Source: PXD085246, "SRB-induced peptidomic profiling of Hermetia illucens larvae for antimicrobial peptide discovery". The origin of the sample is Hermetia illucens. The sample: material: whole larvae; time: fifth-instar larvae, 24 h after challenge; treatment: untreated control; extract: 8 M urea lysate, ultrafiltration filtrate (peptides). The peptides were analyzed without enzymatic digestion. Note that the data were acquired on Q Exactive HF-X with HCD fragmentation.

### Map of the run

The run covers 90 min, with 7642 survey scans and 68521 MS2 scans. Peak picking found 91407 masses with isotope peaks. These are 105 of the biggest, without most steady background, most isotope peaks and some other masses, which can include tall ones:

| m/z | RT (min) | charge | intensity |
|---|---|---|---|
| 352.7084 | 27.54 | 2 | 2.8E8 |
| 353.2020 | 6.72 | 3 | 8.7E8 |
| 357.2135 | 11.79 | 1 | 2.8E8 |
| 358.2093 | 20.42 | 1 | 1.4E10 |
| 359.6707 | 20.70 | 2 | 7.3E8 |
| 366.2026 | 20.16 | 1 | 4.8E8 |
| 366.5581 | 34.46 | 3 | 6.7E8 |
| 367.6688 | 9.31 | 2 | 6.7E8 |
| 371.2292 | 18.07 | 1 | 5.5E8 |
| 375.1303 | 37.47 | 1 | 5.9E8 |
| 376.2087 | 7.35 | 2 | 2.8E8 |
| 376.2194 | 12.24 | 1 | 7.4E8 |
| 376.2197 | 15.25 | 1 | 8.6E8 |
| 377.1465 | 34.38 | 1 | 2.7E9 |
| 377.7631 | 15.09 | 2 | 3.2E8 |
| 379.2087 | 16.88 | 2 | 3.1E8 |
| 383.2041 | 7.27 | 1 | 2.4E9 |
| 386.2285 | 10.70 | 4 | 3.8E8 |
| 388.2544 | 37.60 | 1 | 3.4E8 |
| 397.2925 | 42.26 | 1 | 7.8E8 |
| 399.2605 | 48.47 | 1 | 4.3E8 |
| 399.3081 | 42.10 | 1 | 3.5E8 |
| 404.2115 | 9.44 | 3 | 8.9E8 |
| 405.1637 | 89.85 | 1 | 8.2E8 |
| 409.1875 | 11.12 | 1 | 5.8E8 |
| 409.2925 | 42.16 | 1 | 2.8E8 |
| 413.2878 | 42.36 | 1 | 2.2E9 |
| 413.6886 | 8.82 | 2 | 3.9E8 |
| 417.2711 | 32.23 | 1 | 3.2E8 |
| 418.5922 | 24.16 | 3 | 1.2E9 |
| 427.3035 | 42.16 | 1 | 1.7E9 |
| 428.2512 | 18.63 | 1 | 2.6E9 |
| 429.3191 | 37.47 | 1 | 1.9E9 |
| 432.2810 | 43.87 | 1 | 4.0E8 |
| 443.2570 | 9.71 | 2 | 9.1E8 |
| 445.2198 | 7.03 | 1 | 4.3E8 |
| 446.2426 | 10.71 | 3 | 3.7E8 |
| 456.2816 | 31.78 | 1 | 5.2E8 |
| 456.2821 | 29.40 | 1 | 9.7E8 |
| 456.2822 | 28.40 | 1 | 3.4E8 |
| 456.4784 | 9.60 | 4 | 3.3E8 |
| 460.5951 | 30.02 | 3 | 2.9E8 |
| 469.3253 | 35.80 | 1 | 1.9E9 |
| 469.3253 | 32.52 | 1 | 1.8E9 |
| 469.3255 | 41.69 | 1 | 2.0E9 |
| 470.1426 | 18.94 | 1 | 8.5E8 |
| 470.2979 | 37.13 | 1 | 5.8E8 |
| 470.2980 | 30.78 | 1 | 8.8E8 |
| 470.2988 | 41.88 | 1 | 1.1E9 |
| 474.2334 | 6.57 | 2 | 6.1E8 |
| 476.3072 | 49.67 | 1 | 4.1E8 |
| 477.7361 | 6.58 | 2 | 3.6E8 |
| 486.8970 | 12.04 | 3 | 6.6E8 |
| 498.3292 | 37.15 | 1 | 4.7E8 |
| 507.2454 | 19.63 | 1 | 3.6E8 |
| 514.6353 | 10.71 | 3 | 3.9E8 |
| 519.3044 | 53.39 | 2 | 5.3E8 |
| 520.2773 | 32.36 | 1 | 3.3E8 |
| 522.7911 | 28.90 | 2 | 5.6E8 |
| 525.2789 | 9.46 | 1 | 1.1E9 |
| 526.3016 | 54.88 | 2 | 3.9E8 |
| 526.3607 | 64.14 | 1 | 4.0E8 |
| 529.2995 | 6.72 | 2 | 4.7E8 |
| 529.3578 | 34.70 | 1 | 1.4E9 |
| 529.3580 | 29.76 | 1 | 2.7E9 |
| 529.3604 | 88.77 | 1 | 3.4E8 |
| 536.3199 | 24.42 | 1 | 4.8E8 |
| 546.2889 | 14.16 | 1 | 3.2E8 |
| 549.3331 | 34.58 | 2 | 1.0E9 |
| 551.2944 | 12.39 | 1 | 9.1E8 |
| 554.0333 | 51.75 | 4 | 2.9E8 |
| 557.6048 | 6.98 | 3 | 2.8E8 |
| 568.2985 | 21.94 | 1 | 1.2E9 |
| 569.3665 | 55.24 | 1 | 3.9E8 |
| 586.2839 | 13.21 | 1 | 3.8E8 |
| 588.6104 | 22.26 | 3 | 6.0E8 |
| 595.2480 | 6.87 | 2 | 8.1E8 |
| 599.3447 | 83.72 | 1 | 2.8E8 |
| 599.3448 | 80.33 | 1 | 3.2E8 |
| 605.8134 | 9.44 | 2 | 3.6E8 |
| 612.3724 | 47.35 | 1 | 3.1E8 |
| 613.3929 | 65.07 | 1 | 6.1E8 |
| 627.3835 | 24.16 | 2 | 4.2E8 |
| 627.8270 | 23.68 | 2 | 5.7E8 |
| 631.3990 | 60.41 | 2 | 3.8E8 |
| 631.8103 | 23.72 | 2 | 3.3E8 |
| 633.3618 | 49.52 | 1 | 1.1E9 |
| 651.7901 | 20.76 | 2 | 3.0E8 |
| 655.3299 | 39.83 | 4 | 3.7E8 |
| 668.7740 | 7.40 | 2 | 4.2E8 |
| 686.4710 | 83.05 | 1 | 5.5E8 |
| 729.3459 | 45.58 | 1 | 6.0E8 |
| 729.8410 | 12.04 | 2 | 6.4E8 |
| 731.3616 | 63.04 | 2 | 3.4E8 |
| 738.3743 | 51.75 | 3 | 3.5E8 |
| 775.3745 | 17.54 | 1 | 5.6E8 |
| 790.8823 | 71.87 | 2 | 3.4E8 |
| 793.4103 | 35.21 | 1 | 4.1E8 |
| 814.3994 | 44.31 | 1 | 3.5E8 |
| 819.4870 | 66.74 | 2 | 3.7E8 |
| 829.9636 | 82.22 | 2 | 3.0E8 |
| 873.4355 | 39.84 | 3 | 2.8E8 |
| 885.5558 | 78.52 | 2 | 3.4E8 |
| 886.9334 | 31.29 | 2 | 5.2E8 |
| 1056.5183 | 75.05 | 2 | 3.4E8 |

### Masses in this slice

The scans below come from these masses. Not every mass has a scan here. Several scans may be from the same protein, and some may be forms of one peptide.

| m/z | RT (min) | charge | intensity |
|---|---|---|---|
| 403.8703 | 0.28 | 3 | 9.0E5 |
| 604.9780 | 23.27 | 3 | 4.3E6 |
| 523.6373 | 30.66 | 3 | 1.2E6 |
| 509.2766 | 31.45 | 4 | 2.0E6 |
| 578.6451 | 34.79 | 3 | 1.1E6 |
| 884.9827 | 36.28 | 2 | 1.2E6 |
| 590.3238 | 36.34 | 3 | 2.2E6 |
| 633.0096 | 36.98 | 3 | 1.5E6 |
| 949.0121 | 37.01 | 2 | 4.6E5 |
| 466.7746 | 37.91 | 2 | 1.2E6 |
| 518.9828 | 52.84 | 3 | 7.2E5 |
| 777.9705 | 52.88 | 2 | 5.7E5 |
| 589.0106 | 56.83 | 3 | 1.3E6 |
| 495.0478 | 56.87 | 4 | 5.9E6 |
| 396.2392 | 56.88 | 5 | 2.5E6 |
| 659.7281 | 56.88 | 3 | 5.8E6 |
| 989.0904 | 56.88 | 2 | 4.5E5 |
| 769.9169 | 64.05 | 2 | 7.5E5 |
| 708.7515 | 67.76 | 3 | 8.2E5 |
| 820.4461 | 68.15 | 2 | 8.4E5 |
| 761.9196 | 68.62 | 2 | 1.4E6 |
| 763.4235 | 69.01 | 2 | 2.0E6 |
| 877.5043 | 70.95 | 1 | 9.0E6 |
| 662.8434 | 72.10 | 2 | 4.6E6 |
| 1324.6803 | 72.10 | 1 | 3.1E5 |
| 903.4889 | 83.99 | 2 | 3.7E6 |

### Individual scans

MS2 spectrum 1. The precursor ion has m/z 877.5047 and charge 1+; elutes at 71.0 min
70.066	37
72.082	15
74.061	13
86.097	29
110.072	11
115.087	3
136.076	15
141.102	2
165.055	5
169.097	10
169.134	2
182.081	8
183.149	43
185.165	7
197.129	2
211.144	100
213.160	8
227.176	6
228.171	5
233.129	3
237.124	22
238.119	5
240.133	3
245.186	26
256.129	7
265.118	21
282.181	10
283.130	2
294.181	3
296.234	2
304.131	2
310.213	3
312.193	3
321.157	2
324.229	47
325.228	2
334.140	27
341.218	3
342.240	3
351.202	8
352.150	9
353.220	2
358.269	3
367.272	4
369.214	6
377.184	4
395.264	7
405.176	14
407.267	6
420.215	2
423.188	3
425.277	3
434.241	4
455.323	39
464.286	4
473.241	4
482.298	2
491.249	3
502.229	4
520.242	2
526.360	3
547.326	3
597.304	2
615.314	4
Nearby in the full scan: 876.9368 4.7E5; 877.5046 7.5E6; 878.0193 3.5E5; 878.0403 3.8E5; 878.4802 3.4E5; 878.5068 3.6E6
What each peak is: {"245.186": "y2 +LL", "358.269": "y3 +L", "455.323": "y4 +P", "526.360": "y5 +A", "265.118": "b2 +TY", "352.150": "b3 +S", "423.188": "b4 +A", "520.242": "b5 +P", "227.176": "y2-H2O", "405.176": "b4-H2O", "502.229": "b5-H2O", "615.314": "b6-H2O", "74.061": "a1", "237.124": "a2", "238.119": "SAP-H2O internal", "256.129": "SAP internal", "282.181": "APL internal", "324.229": "PLL internal", "369.214": "SAPL internal", "395.264": "APLL internal", "70.066": "imm. P", "86.097": "imm. L/I", "136.076": "imm. Y"}
Proposed sequence: TYSAPLLL, probable, 95%

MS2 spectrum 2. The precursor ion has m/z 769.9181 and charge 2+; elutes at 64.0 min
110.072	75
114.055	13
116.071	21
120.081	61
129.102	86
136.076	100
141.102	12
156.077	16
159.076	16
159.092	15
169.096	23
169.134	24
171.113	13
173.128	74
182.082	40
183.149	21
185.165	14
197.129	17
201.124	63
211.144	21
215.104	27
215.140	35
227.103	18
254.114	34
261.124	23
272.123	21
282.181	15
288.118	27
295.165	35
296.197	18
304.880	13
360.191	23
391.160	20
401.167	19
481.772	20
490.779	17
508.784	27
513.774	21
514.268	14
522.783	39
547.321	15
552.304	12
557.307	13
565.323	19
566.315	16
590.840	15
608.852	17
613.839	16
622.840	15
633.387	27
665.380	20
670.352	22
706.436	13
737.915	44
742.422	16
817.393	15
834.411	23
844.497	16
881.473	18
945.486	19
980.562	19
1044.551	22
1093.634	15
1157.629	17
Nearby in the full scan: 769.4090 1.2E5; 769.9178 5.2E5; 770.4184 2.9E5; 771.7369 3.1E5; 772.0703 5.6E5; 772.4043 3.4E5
What each peak is: {"182.082": "y1 +Y", "295.165": "y2 +L", "114.055": "b1 +[Acetyl]-A", "215.104": "b2 +T", "272.123": "b3 +G", "401.167": "b4 +E", "670.352": "b6 +IR", "817.393": "b7 +M[Oxidation]", "945.486": "b8 +K", "1044.551": "b9 +V", "522.783": "b9^2", "1157.629": "b10 +L", "622.840": "b11^2 +S", "254.114": "b3-H2O", "513.774": "b9-H2O^2", "514.268": "b9-NH3^2", "1093.634": "b10-CH4SO", "613.839": "b11-H2O^2", "737.915": "p-CH4SO^2", "288.118": "TGE internal", "136.076": "imm. Y"}
Proposed sequence: [Acetyl]-ATGEIRM[Oxidation]KVLSLY, confident, 99%

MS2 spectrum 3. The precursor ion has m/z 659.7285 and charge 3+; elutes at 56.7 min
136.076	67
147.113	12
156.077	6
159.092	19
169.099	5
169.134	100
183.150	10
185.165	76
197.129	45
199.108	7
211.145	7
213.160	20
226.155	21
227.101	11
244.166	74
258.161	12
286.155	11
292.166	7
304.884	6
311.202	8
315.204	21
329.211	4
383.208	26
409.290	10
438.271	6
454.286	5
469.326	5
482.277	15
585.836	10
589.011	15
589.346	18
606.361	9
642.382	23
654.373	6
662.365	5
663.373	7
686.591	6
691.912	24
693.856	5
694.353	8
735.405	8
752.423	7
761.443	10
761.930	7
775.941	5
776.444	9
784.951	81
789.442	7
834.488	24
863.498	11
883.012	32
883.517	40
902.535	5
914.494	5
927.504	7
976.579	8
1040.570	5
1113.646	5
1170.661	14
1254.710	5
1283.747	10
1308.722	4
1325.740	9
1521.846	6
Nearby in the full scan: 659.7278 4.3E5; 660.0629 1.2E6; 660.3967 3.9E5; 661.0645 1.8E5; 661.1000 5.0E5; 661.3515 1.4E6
What each peak is: {"147.113": "y1 +K", "244.166": "y2 +P", "315.204": "y3 +A", "606.361": "y5 +YK", "735.405": "y6 +E", "863.498": "y7 +K", "976.579": "y8 +L", "1113.646": "y9 +H", "1170.661": "y10 +G", "585.836": "y10^2", "1283.747": "y11 +L", "642.382": "y11^2", "691.912": "y12^2 +V", "784.951": "y13^2 +W", "834.488": "y14^2 +V", "883.012": "y15^2 +P", "589.011": "y15^3", "213.160": "b2 +VI", "226.155": "y2-H2O", "775.941": "y13-H2O^2", "776.444": "y13-NH3^2", "185.165": "a2", "169.099": "AP internal", "169.134": "PV-CO internal", "183.150": "IP-CO internal", "197.129": "PV internal", "211.145": "IP internal", "258.161": "VW-CO internal", "286.155": "VW internal", "292.166": "YK internal", "383.208": "PVW internal", "482.277": "PVWV internal", "136.076": "imm. Y", "159.092": "imm. W", "589.346": "y15^3 13C", "883.517": "y15^2 13C"}
Proposed sequence: VIPVWVLGHLKEYKAPK, confident, 99%

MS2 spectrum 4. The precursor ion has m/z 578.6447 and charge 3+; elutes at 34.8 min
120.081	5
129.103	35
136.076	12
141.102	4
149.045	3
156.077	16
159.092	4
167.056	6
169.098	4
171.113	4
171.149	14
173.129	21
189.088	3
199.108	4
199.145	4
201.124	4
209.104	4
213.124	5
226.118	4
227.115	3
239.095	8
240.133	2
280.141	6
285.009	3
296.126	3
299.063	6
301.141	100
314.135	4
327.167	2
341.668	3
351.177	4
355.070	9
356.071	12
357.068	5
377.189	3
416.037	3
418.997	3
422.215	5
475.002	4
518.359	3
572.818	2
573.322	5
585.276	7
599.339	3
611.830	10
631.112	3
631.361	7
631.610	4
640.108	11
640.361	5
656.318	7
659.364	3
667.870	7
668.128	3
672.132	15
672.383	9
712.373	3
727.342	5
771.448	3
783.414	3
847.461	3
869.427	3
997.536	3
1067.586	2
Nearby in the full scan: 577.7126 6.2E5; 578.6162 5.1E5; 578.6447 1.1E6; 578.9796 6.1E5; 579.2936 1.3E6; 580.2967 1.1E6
What each peak is: {"156.077": "y1 +H", "227.115": "y2 +A", "712.373": "y7", "783.414": "y8 +A", "997.536": "y10 +TL", "611.830": "y12^2 +PQ", "199.145": "b2 +VV", "209.104": "y2-H2O", "280.141": "y3-H2O", "171.149": "a2"}
Proposed sequence: VVPTDPQTLAKQTGAAH, probable, 90%

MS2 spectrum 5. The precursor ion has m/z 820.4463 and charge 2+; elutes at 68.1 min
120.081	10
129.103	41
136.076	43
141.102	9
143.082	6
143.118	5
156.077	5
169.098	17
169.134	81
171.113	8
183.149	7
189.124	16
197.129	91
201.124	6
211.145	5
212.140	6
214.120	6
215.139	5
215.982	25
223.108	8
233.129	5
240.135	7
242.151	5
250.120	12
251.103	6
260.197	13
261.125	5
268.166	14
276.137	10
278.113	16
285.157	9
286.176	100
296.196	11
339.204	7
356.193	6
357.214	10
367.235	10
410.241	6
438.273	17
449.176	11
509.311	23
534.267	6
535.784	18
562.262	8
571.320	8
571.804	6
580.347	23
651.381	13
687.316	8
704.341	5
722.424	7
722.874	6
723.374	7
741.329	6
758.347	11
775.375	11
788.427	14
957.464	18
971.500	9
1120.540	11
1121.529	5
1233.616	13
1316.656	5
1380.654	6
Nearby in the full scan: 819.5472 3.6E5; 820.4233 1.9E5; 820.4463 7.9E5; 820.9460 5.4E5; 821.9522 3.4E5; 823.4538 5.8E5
What each peak is: {"189.124": "y2 +VA", "286.176": "y3 +P", "357.214": "y4 +A", "278.113": "b2 +NY", "449.176": "b4 +NG", "562.262": "b5 +I", "704.341": "b7 +AA", "775.375": "b8 +A", "971.500": "b10 +PV", "171.113": "y2-H2O", "268.166": "y3-H2O", "339.204": "y4-H2O", "687.316": "b7-NH3", "758.347": "b8-NH3", "250.120": "a2", "534.267": "a5", "214.120": "AAA internal", "240.135": "AAP internal", "242.151": "GIA internal", "285.157": "NGI internal", "296.196": "PVV internal", "356.193": "NGIA internal", "367.235": "APVV internal", "438.273": "PVVAA internal", "509.311": "PVVAAA internal", "136.076": "imm. Y"}
Proposed sequence: NYNGIAAAPVVAAAAPVA, confident, 99%

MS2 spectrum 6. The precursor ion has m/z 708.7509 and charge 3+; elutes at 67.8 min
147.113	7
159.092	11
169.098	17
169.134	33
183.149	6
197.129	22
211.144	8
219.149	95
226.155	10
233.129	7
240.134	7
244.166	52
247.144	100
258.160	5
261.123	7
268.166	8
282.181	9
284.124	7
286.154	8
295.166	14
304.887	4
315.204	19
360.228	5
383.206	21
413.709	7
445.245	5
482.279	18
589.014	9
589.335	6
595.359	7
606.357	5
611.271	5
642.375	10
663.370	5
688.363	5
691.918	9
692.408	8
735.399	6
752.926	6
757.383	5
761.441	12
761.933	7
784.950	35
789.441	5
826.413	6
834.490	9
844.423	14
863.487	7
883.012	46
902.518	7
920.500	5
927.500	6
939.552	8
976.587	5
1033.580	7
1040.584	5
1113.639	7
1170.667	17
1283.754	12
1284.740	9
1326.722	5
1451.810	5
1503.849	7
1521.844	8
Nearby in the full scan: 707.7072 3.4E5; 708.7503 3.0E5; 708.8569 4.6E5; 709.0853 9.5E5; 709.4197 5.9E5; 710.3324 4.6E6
Against scan 3, the neutral mass is about 147.07 Da heavier. The peaks in common include scan 3's y10, y11, y11^2, y12^2, y13^2, y14^2, y15^2 and y15^3. Moved by the same mass: that scan's b2 to 360.228 (b3 here).
What each peak is: {"147.113": "y1 +K", "244.166": "y2 +P", "315.204": "y3 +A", "606.357": "y5 +YK", "735.399": "y6 +E", "863.487": "y7 +K", "976.587": "y8 +L", "1113.639": "y9 +H", "1170.667": "y10 +G", "1283.754": "y11 +L", "642.375": "y11^2", "691.918": "y12^2 +V", "784.950": "y13^2 +W", "834.490": "y14^2 +V", "883.012": "y15^2 +P", "589.014": "y15^3", "939.552": "y16^2 +I", "247.144": "b2 +FV", "360.228": "b3 +I", "226.155": "y2-H2O", "589.335": "y5-NH3", "295.166": "y5-NH3^2", "219.149": "a2", "169.098": "AP internal", "169.134": "PV-CO internal", "183.149": "IP-CO internal", "197.129": "PV internal", "211.144": "IP internal", "258.160": "VW-CO internal", "286.154": "VW internal", "383.206": "PVW internal", "482.279": "PVWV internal", "595.359": "PVWVL internal", "159.092": "imm. W"}
Proposed sequence: FVIPVWVLGHLKEYKAPK, confident, 99%

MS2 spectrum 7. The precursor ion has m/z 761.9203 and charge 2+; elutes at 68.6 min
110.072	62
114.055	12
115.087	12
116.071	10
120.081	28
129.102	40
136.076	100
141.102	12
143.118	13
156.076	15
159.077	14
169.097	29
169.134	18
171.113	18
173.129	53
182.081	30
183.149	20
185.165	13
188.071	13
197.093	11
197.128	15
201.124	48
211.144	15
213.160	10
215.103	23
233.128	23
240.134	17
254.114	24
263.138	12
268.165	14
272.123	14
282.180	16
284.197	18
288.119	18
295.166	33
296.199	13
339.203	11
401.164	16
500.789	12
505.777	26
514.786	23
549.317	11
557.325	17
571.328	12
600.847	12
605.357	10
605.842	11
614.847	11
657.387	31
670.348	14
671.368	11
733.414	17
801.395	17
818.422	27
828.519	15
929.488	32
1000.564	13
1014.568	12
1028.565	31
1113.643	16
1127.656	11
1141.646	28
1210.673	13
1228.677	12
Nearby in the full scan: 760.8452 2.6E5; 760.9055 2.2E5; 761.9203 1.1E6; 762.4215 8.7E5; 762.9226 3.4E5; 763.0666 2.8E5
Compared with scan 2, this peptide measures about 16.00 Da lighter. Shared peaks include that scan's b1, b2, b3, b4, b6, y1 and y2. Moved by the same mass, divided by the ion's charge: that scan's b7 to 801.395, b8 to 929.488, b9 to 1028.565, b9^2 to 514.786, b10 to 1141.646.
What each peak is: {"182.081": "y1 +Y", "295.166": "y2 +L", "114.055": "b1 +[Acetyl]-A", "215.103": "b2 +T", "272.123": "b3 +G", "401.164": "b4 +E", "670.348": "b6 +IR", "801.395": "b7 +M", "929.488": "b8 +K", "1028.565": "b9 +V", "514.786": "b9^2", "1141.646": "b10 +L", "571.328": "b10^2", "1228.677": "b11 +S", "614.847": "b11^2", "671.368": "b12^2 +L", "197.093": "b2-H2O", "254.114": "b3-H2O", "505.777": "b9-H2O^2", "1210.673": "b11-H2O", "605.842": "b11-H2O^2", "1000.564": "a9", "1113.643": "a10", "288.119": "TGE internal", "136.076": "imm. Y"}
Proposed sequence: [Acetyl]-ATGEIRMKVLSLY, confident, 99%

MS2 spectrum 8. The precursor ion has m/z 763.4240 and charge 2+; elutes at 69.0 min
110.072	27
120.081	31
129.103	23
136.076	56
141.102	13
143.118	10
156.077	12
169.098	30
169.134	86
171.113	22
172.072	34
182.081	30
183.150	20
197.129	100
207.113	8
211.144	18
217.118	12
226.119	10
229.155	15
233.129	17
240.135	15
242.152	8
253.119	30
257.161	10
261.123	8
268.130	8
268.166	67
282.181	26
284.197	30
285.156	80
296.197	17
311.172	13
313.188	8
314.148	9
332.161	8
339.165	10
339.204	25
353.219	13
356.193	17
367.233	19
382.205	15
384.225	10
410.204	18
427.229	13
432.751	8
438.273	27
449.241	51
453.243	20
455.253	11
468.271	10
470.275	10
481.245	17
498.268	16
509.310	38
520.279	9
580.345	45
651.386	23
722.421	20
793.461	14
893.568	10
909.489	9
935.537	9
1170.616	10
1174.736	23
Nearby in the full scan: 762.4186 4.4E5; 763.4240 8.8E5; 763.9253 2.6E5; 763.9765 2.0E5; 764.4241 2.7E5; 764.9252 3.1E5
What each peak is: {"182.081": "y1 +Y", "253.119": "y2 +A", "449.241": "y4 +PV", "520.279": "y5 +A", "172.072": "b2 +NG", "285.156": "b3 +I", "356.193": "b4 +A", "427.229": "b5 +A", "498.268": "b6 +A", "793.461": "b9 +PVV", "935.537": "b11 +AA", "268.130": "b3-NH3", "339.165": "b4-NH3", "410.204": "b5-NH3", "481.245": "b6-NH3", "257.161": "a3", "470.275": "a6", "240.135": "AAP internal", "242.152": "GIA internal", "268.166": "APV internal", "296.197": "PVV internal", "311.172": "AAAP internal", "313.188": "GIAA internal", "339.204": "AAPV internal", "367.233": "APVV internal", "438.273": "PVVAA internal", "509.310": "PVVAAA internal", "136.076": "imm. Y"}
Proposed sequence: NGIAAAPVVAAAAPVAY, confident, 99%

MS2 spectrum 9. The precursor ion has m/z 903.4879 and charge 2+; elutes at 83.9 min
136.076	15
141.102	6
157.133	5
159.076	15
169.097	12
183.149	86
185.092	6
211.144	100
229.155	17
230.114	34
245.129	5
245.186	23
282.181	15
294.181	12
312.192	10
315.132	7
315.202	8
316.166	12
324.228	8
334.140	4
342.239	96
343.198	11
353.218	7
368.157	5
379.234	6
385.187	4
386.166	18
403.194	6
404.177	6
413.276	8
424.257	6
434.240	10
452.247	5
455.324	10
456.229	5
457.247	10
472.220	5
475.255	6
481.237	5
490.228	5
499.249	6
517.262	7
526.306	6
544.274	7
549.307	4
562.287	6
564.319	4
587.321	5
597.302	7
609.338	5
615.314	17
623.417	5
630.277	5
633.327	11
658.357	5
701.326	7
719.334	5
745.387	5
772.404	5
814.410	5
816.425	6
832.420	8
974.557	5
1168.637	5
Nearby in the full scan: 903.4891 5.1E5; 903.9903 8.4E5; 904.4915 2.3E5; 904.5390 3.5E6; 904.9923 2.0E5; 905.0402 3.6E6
What each peak is: {"245.186": "y2 +LL", "342.239": "y3 +P", "413.276": "y4 +A", "974.557": "y9", "159.076": "b2 +SA", "230.114": "b3 +A", "343.198": "b4 +I", "517.262": "b6 +SS", "832.420": "b9 +PFA", "324.228": "y3-H2O", "499.249": "b6-H2O", "814.410": "b9-H2O", "315.202": "a4", "282.181": "APL internal", "294.181": "PLT-H2O internal", "312.192": "PLT internal", "316.166": "PFA internal", "475.255": "PLTY internal", "526.306": "PFAPL internal", "562.287": "PLTYS internal", "633.327": "PLTYSA internal", "136.076": "imm. Y"}
Proposed sequence: SAAISSPFAPLTYSAPLL, probable, 90%

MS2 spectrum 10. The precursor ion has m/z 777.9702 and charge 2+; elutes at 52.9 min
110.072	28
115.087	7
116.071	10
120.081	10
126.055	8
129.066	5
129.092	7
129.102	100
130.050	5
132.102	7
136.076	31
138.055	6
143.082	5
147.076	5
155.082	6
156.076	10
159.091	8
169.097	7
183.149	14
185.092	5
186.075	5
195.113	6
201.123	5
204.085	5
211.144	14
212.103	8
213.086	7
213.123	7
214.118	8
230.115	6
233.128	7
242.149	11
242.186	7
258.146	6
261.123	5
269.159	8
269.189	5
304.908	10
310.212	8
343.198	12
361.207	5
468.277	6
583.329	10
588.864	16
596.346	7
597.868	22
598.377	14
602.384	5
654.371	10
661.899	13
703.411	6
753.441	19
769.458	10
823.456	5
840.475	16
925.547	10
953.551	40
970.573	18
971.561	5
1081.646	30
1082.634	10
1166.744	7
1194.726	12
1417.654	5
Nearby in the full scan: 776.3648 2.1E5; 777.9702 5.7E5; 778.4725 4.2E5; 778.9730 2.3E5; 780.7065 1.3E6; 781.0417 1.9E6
What each peak is: {"132.102": "y1 +L", "361.207": "y3 +QT", "602.384": "y5 +KI", "583.329": "b5", "654.371": "b6 +A", "753.441": "b7 +V", "840.475": "b8 +S", "953.551": "b9 +L", "1081.646": "b10 +K", "1194.726": "b11 +I", "597.868": "b11^2", "661.899": "b12^2 +Q", "343.198": "y3-H2O", "598.377": "y11-H2O^2", "468.277": "b9-H2O^2", "588.864": "b11-H2O^2", "703.411": "b13-H2O^2", "769.458": "p-NH3^2", "258.146": "AVS internal"}
Proposed sequence: RANIQAVSLKIQTL, confident, 98%

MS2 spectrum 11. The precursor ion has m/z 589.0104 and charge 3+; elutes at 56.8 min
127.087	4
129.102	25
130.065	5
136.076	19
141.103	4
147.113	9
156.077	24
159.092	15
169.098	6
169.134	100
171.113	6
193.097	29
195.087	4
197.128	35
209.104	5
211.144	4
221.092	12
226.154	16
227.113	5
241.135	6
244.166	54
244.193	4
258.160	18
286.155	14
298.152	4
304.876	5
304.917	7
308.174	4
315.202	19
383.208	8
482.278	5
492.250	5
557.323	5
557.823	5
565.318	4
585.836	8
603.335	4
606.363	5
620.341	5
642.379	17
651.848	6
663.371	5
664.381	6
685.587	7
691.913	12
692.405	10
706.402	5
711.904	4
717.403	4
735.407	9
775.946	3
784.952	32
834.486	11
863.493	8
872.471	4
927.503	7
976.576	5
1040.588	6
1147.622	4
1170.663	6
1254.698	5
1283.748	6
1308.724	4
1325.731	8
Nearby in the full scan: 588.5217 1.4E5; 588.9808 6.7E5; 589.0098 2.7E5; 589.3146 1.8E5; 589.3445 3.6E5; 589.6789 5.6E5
Against scan 3, this peptide measures about 212.15 Da lighter. The peaks in common include that scan's y8, y10, y10^2, y11, y11^2, y12^2, y13^2 and y14^2.
What each peak is: {"147.113": "y1 +K", "244.166": "y2 +P", "315.202": "y3 +A", "606.363": "y5 +YK", "735.407": "y6 +E", "863.493": "y7 +K", "976.576": "y8 +L", "557.323": "y9^2 +H", "1170.663": "y10 +G", "585.836": "y10^2", "1283.748": "y11 +L", "642.379": "y11^2", "691.913": "y12^2 +V", "784.952": "y13^2 +W", "834.486": "y14^2 +V", "197.128": "b2 +PV", "383.208": "b3 +W", "482.278": "b4 +V", "129.102": "y1-H2O", "226.154": "y2-H2O", "717.403": "y6-H2O", "775.946": "y13-H2O^2", "169.134": "a2", "141.103": "AP-CO internal", "169.098": "AP internal", "171.113": "LG internal", "195.087": "GH internal", "258.160": "VW-CO internal", "286.155": "VW internal", "308.174": "LGH internal", "136.076": "imm. Y", "159.092": "imm. W", "557.823": "y9^2 13C"}
Proposed sequence: PVWVLGHLKEYKAPK, confident, 99%

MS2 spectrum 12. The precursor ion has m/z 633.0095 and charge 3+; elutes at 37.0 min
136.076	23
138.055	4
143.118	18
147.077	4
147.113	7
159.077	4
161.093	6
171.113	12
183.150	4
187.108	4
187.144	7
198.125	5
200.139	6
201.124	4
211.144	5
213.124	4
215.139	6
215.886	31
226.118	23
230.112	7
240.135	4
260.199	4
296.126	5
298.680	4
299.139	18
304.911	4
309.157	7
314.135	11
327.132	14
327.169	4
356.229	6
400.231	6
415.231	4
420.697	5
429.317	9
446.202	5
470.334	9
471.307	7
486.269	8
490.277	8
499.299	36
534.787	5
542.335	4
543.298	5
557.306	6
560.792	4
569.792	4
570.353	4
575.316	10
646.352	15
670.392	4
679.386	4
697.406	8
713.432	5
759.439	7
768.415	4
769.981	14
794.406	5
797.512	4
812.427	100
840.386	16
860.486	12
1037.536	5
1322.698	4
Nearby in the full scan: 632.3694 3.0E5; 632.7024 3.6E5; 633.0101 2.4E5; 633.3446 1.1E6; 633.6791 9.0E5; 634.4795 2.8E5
What each peak is: {"161.093": "y2 +AA", "575.316": "y6", "646.352": "y7 +A", "759.439": "y8 +L", "860.486": "y9 +T", "543.298": "y11^2 +PQ", "400.231": "b4", "499.299": "b5 +V", "298.680": "b6^2 +P", "697.406": "b7 +T", "812.427": "b8 +D", "1037.536": "b10 +PQ", "569.792": "b11^2 +T", "1322.698": "b13 +LA", "557.306": "y6-H2O", "486.269": "y10-NH3^2", "534.787": "y11-NH3^2", "679.386": "b7-H2O", "794.406": "b8-H2O", "560.792": "b11-H2O^2", "471.307": "a5", "159.077": "TG internal", "187.144": "TL-CO internal", "198.125": "PQ-CO internal", "200.139": "AK internal", "215.139": "TL internal", "226.118": "PQ internal", "230.112": "QT internal", "296.126": "PTD-H2O internal", "309.157": "PQT-H2O internal", "314.135": "PTD internal", "327.169": "PQT internal", "415.231": "KQTG internal"}
Proposed sequence: GSRVVPTDPQTLAKQTGAA, confident, 99%

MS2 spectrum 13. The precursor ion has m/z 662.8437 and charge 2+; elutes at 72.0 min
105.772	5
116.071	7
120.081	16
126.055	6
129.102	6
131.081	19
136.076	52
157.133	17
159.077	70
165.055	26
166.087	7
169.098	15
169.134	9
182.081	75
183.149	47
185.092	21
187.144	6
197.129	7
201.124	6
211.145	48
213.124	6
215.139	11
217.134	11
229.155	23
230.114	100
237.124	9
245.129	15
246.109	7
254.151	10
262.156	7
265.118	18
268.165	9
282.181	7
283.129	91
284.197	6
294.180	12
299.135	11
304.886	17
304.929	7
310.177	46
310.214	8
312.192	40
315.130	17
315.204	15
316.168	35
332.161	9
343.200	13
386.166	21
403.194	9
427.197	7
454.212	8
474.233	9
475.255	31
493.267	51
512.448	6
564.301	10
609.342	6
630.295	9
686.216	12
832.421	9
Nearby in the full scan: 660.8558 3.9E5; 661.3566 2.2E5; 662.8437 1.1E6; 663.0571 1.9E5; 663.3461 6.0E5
Relative to scan 9, this peptide measures about 481.29 Da lighter. The peaks in common include scan 9's b2, b3, b4 and b9. Shifted by that mass: that scan's y9 to 493.267 (y4 here).
What each peak is: {"182.081": "y1 +Y", "283.129": "y2 +T", "493.267": "y4 +PL", "564.301": "y5 +A", "159.077": "b2 +SA", "230.114": "b3 +A", "343.200": "b4 +I", "832.421": "b9", "265.118": "y2-H2O", "475.255": "y4-H2O", "131.081": "a2", "315.204": "a4", "169.098": "AP internal", "183.149": "PL-CO internal", "185.092": "SP internal", "187.144": "LT-CO internal", "197.129": "LT-H2O internal", "201.124": "IS internal", "211.145": "PL internal", "215.139": "LT internal", "217.134": "PF-CO internal", "245.129": "PF internal", "282.181": "APL internal", "294.180": "PLT-H2O internal", "312.192": "PLT internal", "316.168": "PFA internal", "332.161": "SPF internal", "120.081": "imm. F", "136.076": "imm. Y"}
Proposed sequence: SAAISSPFAPLTY, confident, 99%

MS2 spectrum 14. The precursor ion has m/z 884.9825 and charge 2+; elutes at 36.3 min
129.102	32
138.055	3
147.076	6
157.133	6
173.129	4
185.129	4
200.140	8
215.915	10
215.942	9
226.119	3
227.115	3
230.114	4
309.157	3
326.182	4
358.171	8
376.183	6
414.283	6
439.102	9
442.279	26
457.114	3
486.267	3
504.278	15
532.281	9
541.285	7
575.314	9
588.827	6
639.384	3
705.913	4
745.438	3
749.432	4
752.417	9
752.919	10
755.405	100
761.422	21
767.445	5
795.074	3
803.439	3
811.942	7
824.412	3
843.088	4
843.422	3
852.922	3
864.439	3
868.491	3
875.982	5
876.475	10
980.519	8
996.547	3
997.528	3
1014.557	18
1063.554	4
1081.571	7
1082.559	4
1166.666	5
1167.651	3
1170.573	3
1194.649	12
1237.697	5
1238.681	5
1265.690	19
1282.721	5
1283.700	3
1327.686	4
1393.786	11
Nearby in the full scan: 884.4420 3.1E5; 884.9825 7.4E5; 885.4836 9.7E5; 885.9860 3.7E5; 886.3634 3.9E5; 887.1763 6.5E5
What each peak is: {"147.076": "y2 +GA", "376.183": "y4 +QT", "504.278": "y5 +K", "575.314": "y6 +A", "1014.557": "y10", "1327.686": "y13 +PTD", "442.279": "b4", "755.405": "b7 +PTD", "980.519": "b9 +PQ", "1081.571": "b10 +T", "541.285": "b10^2", "1194.649": "b11 +L", "1265.690": "b12 +A", "1393.786": "b13 +K", "761.422": "b14^2 +Q", "811.942": "b15^2 +T", "230.114": "y3-H2O", "358.171": "y4-H2O", "486.267": "y5-H2O", "996.547": "y10-H2O", "997.528": "y10-NH3", "227.115": "b2-NH3", "326.182": "b3-NH3", "1063.554": "b10-H2O", "532.281": "b10-H2O^2", "588.827": "b11-H2O^2", "752.417": "b14-H2O^2", "752.919": "b14-NH3^2", "803.439": "b15-NH3^2", "414.283": "a4", "1237.697": "a12", "875.982": "p-H2O^2", "876.475": "p-NH3^2", "157.133": "LA-CO internal", "185.129": "LA internal", "200.140": "AK internal", "226.119": "PQ internal", "639.384": "PQTLAK internal"}
Proposed sequence: SRVVPTDPQTLAKQTGA, confident, 99%

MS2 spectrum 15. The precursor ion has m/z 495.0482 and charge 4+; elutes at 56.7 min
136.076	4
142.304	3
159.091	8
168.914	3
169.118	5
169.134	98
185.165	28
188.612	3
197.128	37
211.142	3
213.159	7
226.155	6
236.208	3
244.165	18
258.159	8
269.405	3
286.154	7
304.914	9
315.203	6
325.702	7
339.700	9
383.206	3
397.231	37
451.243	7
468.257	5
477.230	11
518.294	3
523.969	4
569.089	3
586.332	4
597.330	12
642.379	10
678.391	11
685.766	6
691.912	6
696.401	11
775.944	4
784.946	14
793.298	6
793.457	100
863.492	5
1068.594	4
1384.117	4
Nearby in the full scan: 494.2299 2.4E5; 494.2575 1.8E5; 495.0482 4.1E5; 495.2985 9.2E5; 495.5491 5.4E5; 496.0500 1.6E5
Same neutral mass as scan 3, in a different charge state and at about the same time. Recurring here: that scan's b2, y2, y3, y7, y11^2, y12^2 and y13^2.
What each peak is: {"244.165": "y2 +PK", "315.203": "y3 +A", "863.492": "y7", "642.379": "y11^2", "691.912": "y12^2 +V", "784.946": "y13^2 +W", "213.159": "b2 +VI", "226.155": "y2-H2O", "775.944": "y13-H2O^2", "185.165": "a2", "383.206": "PVW internal", "136.076": "imm. Y", "159.091": "imm. W"}
Proposed sequence: VIPVWVLGHLKEYKAPK, probable, 90%

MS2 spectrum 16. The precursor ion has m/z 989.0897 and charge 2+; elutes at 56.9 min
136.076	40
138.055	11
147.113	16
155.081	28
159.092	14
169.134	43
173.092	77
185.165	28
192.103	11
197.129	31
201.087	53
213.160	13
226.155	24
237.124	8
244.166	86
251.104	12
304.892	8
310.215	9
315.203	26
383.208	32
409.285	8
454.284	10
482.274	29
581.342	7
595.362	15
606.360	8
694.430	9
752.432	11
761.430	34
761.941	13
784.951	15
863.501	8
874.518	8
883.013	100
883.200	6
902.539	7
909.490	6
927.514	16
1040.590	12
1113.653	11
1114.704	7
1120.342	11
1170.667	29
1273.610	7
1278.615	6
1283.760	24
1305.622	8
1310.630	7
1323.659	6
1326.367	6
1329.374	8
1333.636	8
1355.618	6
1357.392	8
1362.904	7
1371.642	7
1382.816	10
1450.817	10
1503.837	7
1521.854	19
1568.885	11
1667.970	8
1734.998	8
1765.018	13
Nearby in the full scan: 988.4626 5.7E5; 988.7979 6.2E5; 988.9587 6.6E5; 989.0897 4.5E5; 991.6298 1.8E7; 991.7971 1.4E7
Same neutral mass as scan 15, in a different charge state and at about the same time. Recurring here: that scan's b2, y2, y3, y7 and y13^2.
What each peak is: {"147.113": "y1 +K", "244.166": "y2 +P", "315.203": "y3 +A", "606.360": "y5 +YK", "863.501": "y7 +KE", "1113.653": "y9 +HL", "1170.667": "y10 +G", "1283.760": "y11 +L", "1382.816": "y12 +V", "1568.885": "y13 +W", "784.951": "y13^2", "1667.970": "y14 +V", "1765.018": "y15 +P", "883.013": "y15^2", "213.160": "b2 +VI", "310.215": "b3 +P", "409.285": "b4 +V", "595.362": "b5 +W", "694.430": "b6 +V", "226.155": "y2-H2O", "185.165": "a2", "169.134": "PV-CO internal", "197.129": "PV internal", "383.208": "PVW internal", "482.274": "PVWV internal", "136.076": "imm. Y", "159.092": "imm. W"}
Proposed sequence: VIPVWVLGHLKEYKAPK, confident, 99%

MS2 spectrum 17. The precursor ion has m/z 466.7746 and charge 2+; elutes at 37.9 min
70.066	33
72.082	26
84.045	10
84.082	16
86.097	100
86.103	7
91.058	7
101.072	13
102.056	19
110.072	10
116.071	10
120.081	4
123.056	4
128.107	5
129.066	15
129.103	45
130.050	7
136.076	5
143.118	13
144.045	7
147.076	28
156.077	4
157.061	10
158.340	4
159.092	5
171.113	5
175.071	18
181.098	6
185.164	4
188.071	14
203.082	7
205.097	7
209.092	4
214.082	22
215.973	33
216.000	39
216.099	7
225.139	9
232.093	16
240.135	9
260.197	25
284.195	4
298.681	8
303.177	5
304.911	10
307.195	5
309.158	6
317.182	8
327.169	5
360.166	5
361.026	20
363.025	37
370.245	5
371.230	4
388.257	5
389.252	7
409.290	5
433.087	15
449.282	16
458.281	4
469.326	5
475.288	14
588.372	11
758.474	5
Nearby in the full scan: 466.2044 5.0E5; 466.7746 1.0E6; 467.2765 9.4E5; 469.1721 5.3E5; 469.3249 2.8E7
What each peak is: no assignments
Proposed sequence: unassigned

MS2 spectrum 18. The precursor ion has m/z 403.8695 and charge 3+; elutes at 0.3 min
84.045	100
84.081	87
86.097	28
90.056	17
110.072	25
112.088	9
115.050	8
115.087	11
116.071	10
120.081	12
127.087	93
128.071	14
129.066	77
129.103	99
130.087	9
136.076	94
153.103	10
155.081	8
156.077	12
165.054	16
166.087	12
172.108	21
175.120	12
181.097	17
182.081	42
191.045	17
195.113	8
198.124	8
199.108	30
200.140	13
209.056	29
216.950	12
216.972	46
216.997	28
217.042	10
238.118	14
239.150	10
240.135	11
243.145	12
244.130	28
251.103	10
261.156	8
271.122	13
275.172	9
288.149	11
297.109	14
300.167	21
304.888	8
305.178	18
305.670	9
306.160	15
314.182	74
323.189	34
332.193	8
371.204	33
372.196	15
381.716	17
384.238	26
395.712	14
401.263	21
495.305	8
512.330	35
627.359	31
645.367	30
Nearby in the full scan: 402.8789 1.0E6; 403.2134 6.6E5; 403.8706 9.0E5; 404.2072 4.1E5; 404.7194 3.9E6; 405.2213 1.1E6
What each peak is: no assignments
Proposed sequence: no reliable match

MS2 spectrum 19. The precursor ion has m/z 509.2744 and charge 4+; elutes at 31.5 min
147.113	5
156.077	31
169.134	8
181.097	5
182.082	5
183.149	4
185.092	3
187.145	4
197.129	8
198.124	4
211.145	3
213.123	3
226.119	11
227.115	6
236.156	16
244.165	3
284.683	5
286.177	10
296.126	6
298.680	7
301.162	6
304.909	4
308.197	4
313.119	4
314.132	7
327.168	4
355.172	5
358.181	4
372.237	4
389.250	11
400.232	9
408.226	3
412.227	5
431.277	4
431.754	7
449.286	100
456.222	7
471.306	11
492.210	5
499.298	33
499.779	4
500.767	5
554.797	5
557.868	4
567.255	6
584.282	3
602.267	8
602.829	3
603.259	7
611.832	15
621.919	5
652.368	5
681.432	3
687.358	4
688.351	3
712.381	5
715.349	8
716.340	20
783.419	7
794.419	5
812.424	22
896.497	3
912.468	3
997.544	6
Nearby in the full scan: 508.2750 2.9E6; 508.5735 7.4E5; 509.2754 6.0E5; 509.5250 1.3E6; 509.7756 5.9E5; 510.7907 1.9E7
Against scan 12, this peptide measures about 137.06 Da heavier. The peaks in common include scan 12's b4, b5, b6^2 and b8. Moved by the same mass, divided by the ion's charge: scan 12's y6 to 712.381 (y7 here), y7 to 783.419 (y8 here), y8 to 896.497 (y9 here), y9 to 997.544 (y10 here), y11^2 to 611.832 (y12^2 here).
What each peak is: {"156.077": "y1 +H", "227.115": "y2 +A", "355.172": "y4 +GA", "456.222": "y5 +T", "584.282": "y6 +Q", "712.381": "y7 +K", "783.419": "y8 +A", "896.497": "y9 +L", "997.544": "y10 +T", "611.832": "y12^2 +PQ", "408.226": "y12^3", "301.162": "b3 +GSR", "400.232": "b4 +V", "499.298": "b5 +V", "298.680": "b6^2 +P", "812.424": "b8 +TD", "567.255": "y6-NH3", "554.797": "y11-NH3^2", "602.829": "y12-H2O^2", "794.419": "b8-H2O", "372.237": "a4", "471.306": "a5", "286.177": "TLA internal", "327.168": "PQT internal"}
Proposed sequence: GSRVVPTDPQTLAKQTGAAH, confident, 99%

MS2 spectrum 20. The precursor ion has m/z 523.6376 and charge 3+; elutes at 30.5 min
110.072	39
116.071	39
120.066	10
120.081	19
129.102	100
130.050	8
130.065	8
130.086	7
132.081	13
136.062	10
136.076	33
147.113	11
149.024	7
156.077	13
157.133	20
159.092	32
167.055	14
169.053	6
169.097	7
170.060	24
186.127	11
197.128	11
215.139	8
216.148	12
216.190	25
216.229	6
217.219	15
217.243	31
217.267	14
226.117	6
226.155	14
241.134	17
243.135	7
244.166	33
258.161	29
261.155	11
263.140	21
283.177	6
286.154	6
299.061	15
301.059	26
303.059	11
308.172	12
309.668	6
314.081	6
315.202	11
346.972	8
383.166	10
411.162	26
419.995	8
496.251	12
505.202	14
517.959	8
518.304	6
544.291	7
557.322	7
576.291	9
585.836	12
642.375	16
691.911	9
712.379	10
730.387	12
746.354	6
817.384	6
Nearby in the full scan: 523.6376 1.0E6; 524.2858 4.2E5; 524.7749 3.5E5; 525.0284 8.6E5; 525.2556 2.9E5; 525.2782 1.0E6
Relative to scan 11, this peptide measures about 196.12 Da lighter. The peaks in common include that scan's y1, y2, y3, y9^2, y10^2, y11^2 and y12^2. Shifted by that mass: scan 11's b4 to 286.154 (b2 here).
What each peak is: {"147.113": "y1 +K", "244.166": "y2 +P", "315.202": "y3 +A", "557.322": "y9^2", "585.836": "y10^2 +G", "642.375": "y11^2 +L", "691.911": "y12^2 +V", "286.154": "b2 +WV", "129.102": "y1-H2O", "130.086": "y1-NH3", "226.155": "y2-H2O", "258.161": "a2", "517.959": "p-NH3^3", "308.172": "LGH internal", "110.072": "imm. H", "136.076": "imm. Y", "159.092": "imm. W"}
Proposed sequence: WVLGHLKEYKAPK, confident, 99%

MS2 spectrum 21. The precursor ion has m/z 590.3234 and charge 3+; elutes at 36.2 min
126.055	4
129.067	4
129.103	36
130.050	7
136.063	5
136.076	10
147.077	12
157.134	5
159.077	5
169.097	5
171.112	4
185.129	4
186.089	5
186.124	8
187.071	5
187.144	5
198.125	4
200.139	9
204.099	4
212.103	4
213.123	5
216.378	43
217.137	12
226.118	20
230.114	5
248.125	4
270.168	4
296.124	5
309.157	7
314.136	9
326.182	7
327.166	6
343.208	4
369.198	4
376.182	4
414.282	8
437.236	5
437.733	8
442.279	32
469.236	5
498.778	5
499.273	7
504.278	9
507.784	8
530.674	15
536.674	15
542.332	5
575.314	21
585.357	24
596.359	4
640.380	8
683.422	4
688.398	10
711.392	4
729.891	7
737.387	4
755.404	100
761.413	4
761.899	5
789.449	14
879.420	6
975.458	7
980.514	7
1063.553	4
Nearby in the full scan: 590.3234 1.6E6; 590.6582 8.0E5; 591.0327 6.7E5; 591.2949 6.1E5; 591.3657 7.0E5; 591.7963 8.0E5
The same neutral mass as scan 14, in a different charge state and at about the same time. Shared peaks include that scan's b4, b7, b9, y2, y4, y5 and y6.
What each peak is: {"147.077": "y2 +GA", "248.125": "y3 +T", "376.182": "y4 +Q", "504.278": "y5 +K", "575.314": "y6 +A", "688.398": "y7 +L", "789.449": "y8 +T", "507.784": "y10^2 +PQ", "343.208": "b3 +SRV", "442.279": "b4 +V", "270.168": "b5^2 +P", "640.380": "b6 +T", "755.404": "b7 +D", "980.514": "b9 +PQ", "129.067": "y2-H2O", "230.114": "y3-H2O", "498.778": "y10-H2O^2", "499.273": "y10-NH3^2", "326.182": "b3-NH3", "737.387": "b7-H2O", "369.198": "b7-H2O^2", "1063.553": "b10-H2O", "414.282": "a4", "157.134": "LA-CO internal", "159.077": "TG internal", "185.129": "LA internal", "198.125": "PQ-CO internal", "200.139": "AK internal", "226.118": "PQ internal", "296.124": "PTD-H2O internal", "309.157": "PQT-H2O internal", "314.136": "PTD internal", "327.166": "PQT internal"}
Proposed sequence: SRVVPTDPQTLAKQTGA, confident, 99%

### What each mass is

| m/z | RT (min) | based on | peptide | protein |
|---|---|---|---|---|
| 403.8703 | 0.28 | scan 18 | not assigned | - |
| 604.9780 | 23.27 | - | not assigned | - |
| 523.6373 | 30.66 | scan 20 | WVLGHLKEYKAPK | phosphoglycerate mutase (2,3-diphosphoglycerate-dependent) (A0A7R8YVS6) |
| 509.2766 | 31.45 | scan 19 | GSRVVPTDPQTLAKQTGAAH | Chitin-binding type-2 domain-containing protein (A0A7R8V5W8) |
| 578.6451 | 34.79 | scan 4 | VVPTDPQTLAKQTGAAH | Chitin-binding type-2 domain-containing protein (A0A7R8V5W8) |
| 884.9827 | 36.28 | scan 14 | SRVVPTDPQTLAKQTGA | Chitin-binding type-2 domain-containing protein (A0A7R8V5W8) |
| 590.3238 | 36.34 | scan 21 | SRVVPTDPQTLAKQTGA | Chitin-binding type-2 domain-containing protein (A0A7R8V5W8) |
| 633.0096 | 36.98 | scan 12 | GSRVVPTDPQTLAKQTGAA | Chitin-binding type-2 domain-containing protein (A0A7R8V5W8) |
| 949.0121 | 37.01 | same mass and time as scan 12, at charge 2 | GSRVVPTDPQTLAKQTGAA | Chitin-binding type-2 domain-containing protein (A0A7R8V5W8) |
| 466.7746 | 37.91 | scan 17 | not assigned | - |
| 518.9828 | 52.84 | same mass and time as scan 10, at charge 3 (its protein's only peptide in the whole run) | RANIQAVSLKIQTL | Charged multivesicular body protein 2a (A0A7R8V7T6) (rests on one peptide) |
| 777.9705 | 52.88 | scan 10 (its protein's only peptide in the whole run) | RANIQAVSLKIQTL | Charged multivesicular body protein 2a (A0A7R8V7T6) (rests on one peptide) |
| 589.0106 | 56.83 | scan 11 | PVWVLGHLKEYKAPK | phosphoglycerate mutase (2,3-diphosphoglycerate-dependent) (A0A7R8YVS6) |
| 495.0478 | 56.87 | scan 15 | VIPVWVLGHLKEYKAPK | phosphoglycerate mutase (2,3-diphosphoglycerate-dependent) (A0A7R8YVS6) |
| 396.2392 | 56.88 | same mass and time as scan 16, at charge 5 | VIPVWVLGHLKEYKAPK | phosphoglycerate mutase (2,3-diphosphoglycerate-dependent) (A0A7R8YVS6) |
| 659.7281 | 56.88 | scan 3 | VIPVWVLGHLKEYKAPK | phosphoglycerate mutase (2,3-diphosphoglycerate-dependent) (A0A7R8YVS6) |
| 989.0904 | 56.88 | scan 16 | VIPVWVLGHLKEYKAPK | phosphoglycerate mutase (2,3-diphosphoglycerate-dependent) (A0A7R8YVS6) |
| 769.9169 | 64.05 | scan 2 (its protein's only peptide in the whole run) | [Acetyl]-ATGEIRM[Oxidation]KVLSLY | Complex 1 LYR protein domain-containing protein (A0A7R8YML2) (rests on one peptide) |
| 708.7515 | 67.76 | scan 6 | FVIPVWVLGHLKEYKAPK | phosphoglycerate mutase (2,3-diphosphoglycerate-dependent) (A0A7R8YVS6) |
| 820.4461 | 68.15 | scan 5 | NYNGIAAAPVVAAAAPVA | Uncharacterized protein (A0A7R8YRQ0) |
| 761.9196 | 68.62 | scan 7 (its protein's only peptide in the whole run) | [Acetyl]-ATGEIRMKVLSLY | Complex 1 LYR protein domain-containing protein (A0A7R8YML2) (rests on one peptide) |
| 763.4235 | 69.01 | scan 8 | NGIAAAPVVAAAAPVAY | Uncharacterized protein (A0A7R8YRQ0) |
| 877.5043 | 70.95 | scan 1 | TYSAPLLL | Uncharacterized protein (A0A7R8YRQ0) |
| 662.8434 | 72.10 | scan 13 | SAAISSPFAPLTY | Uncharacterized protein (A0A7R8YRQ0) |
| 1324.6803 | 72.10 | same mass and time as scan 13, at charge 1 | SAAISSPFAPLTY | Uncharacterized protein (A0A7R8YRQ0) |
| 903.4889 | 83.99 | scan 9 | SAAISSPFAPLTYSAPLL | Uncharacterized protein (A0A7R8YRQ0) |

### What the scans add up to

- Scans 1, 5, 8, 9 and 13: 5 peptides of Uncharacterized protein (HERILL_LOCUS5712, A0A7R8YRQ0). These scans cover residues 104-122 and 134-152 of its 152 residues.
- Scans 3, 6, 11, 15, 16 and 20: 4 peptides of phosphoglycerate mutase (2,3-diphosphoglycerate-dependent) (HERILL_LOCUS7017, A0A7R8YVS6). These scans cover residues 49-66 of its 356 residues.
- Scans 4, 12, 14, 19 and 21: 4 peptides of Chitin-binding type-2 domain-containing protein (HERILL_LOCUS15742, A0A7R8V5W8). These scans cover residues 59-78 of its 1636 residues.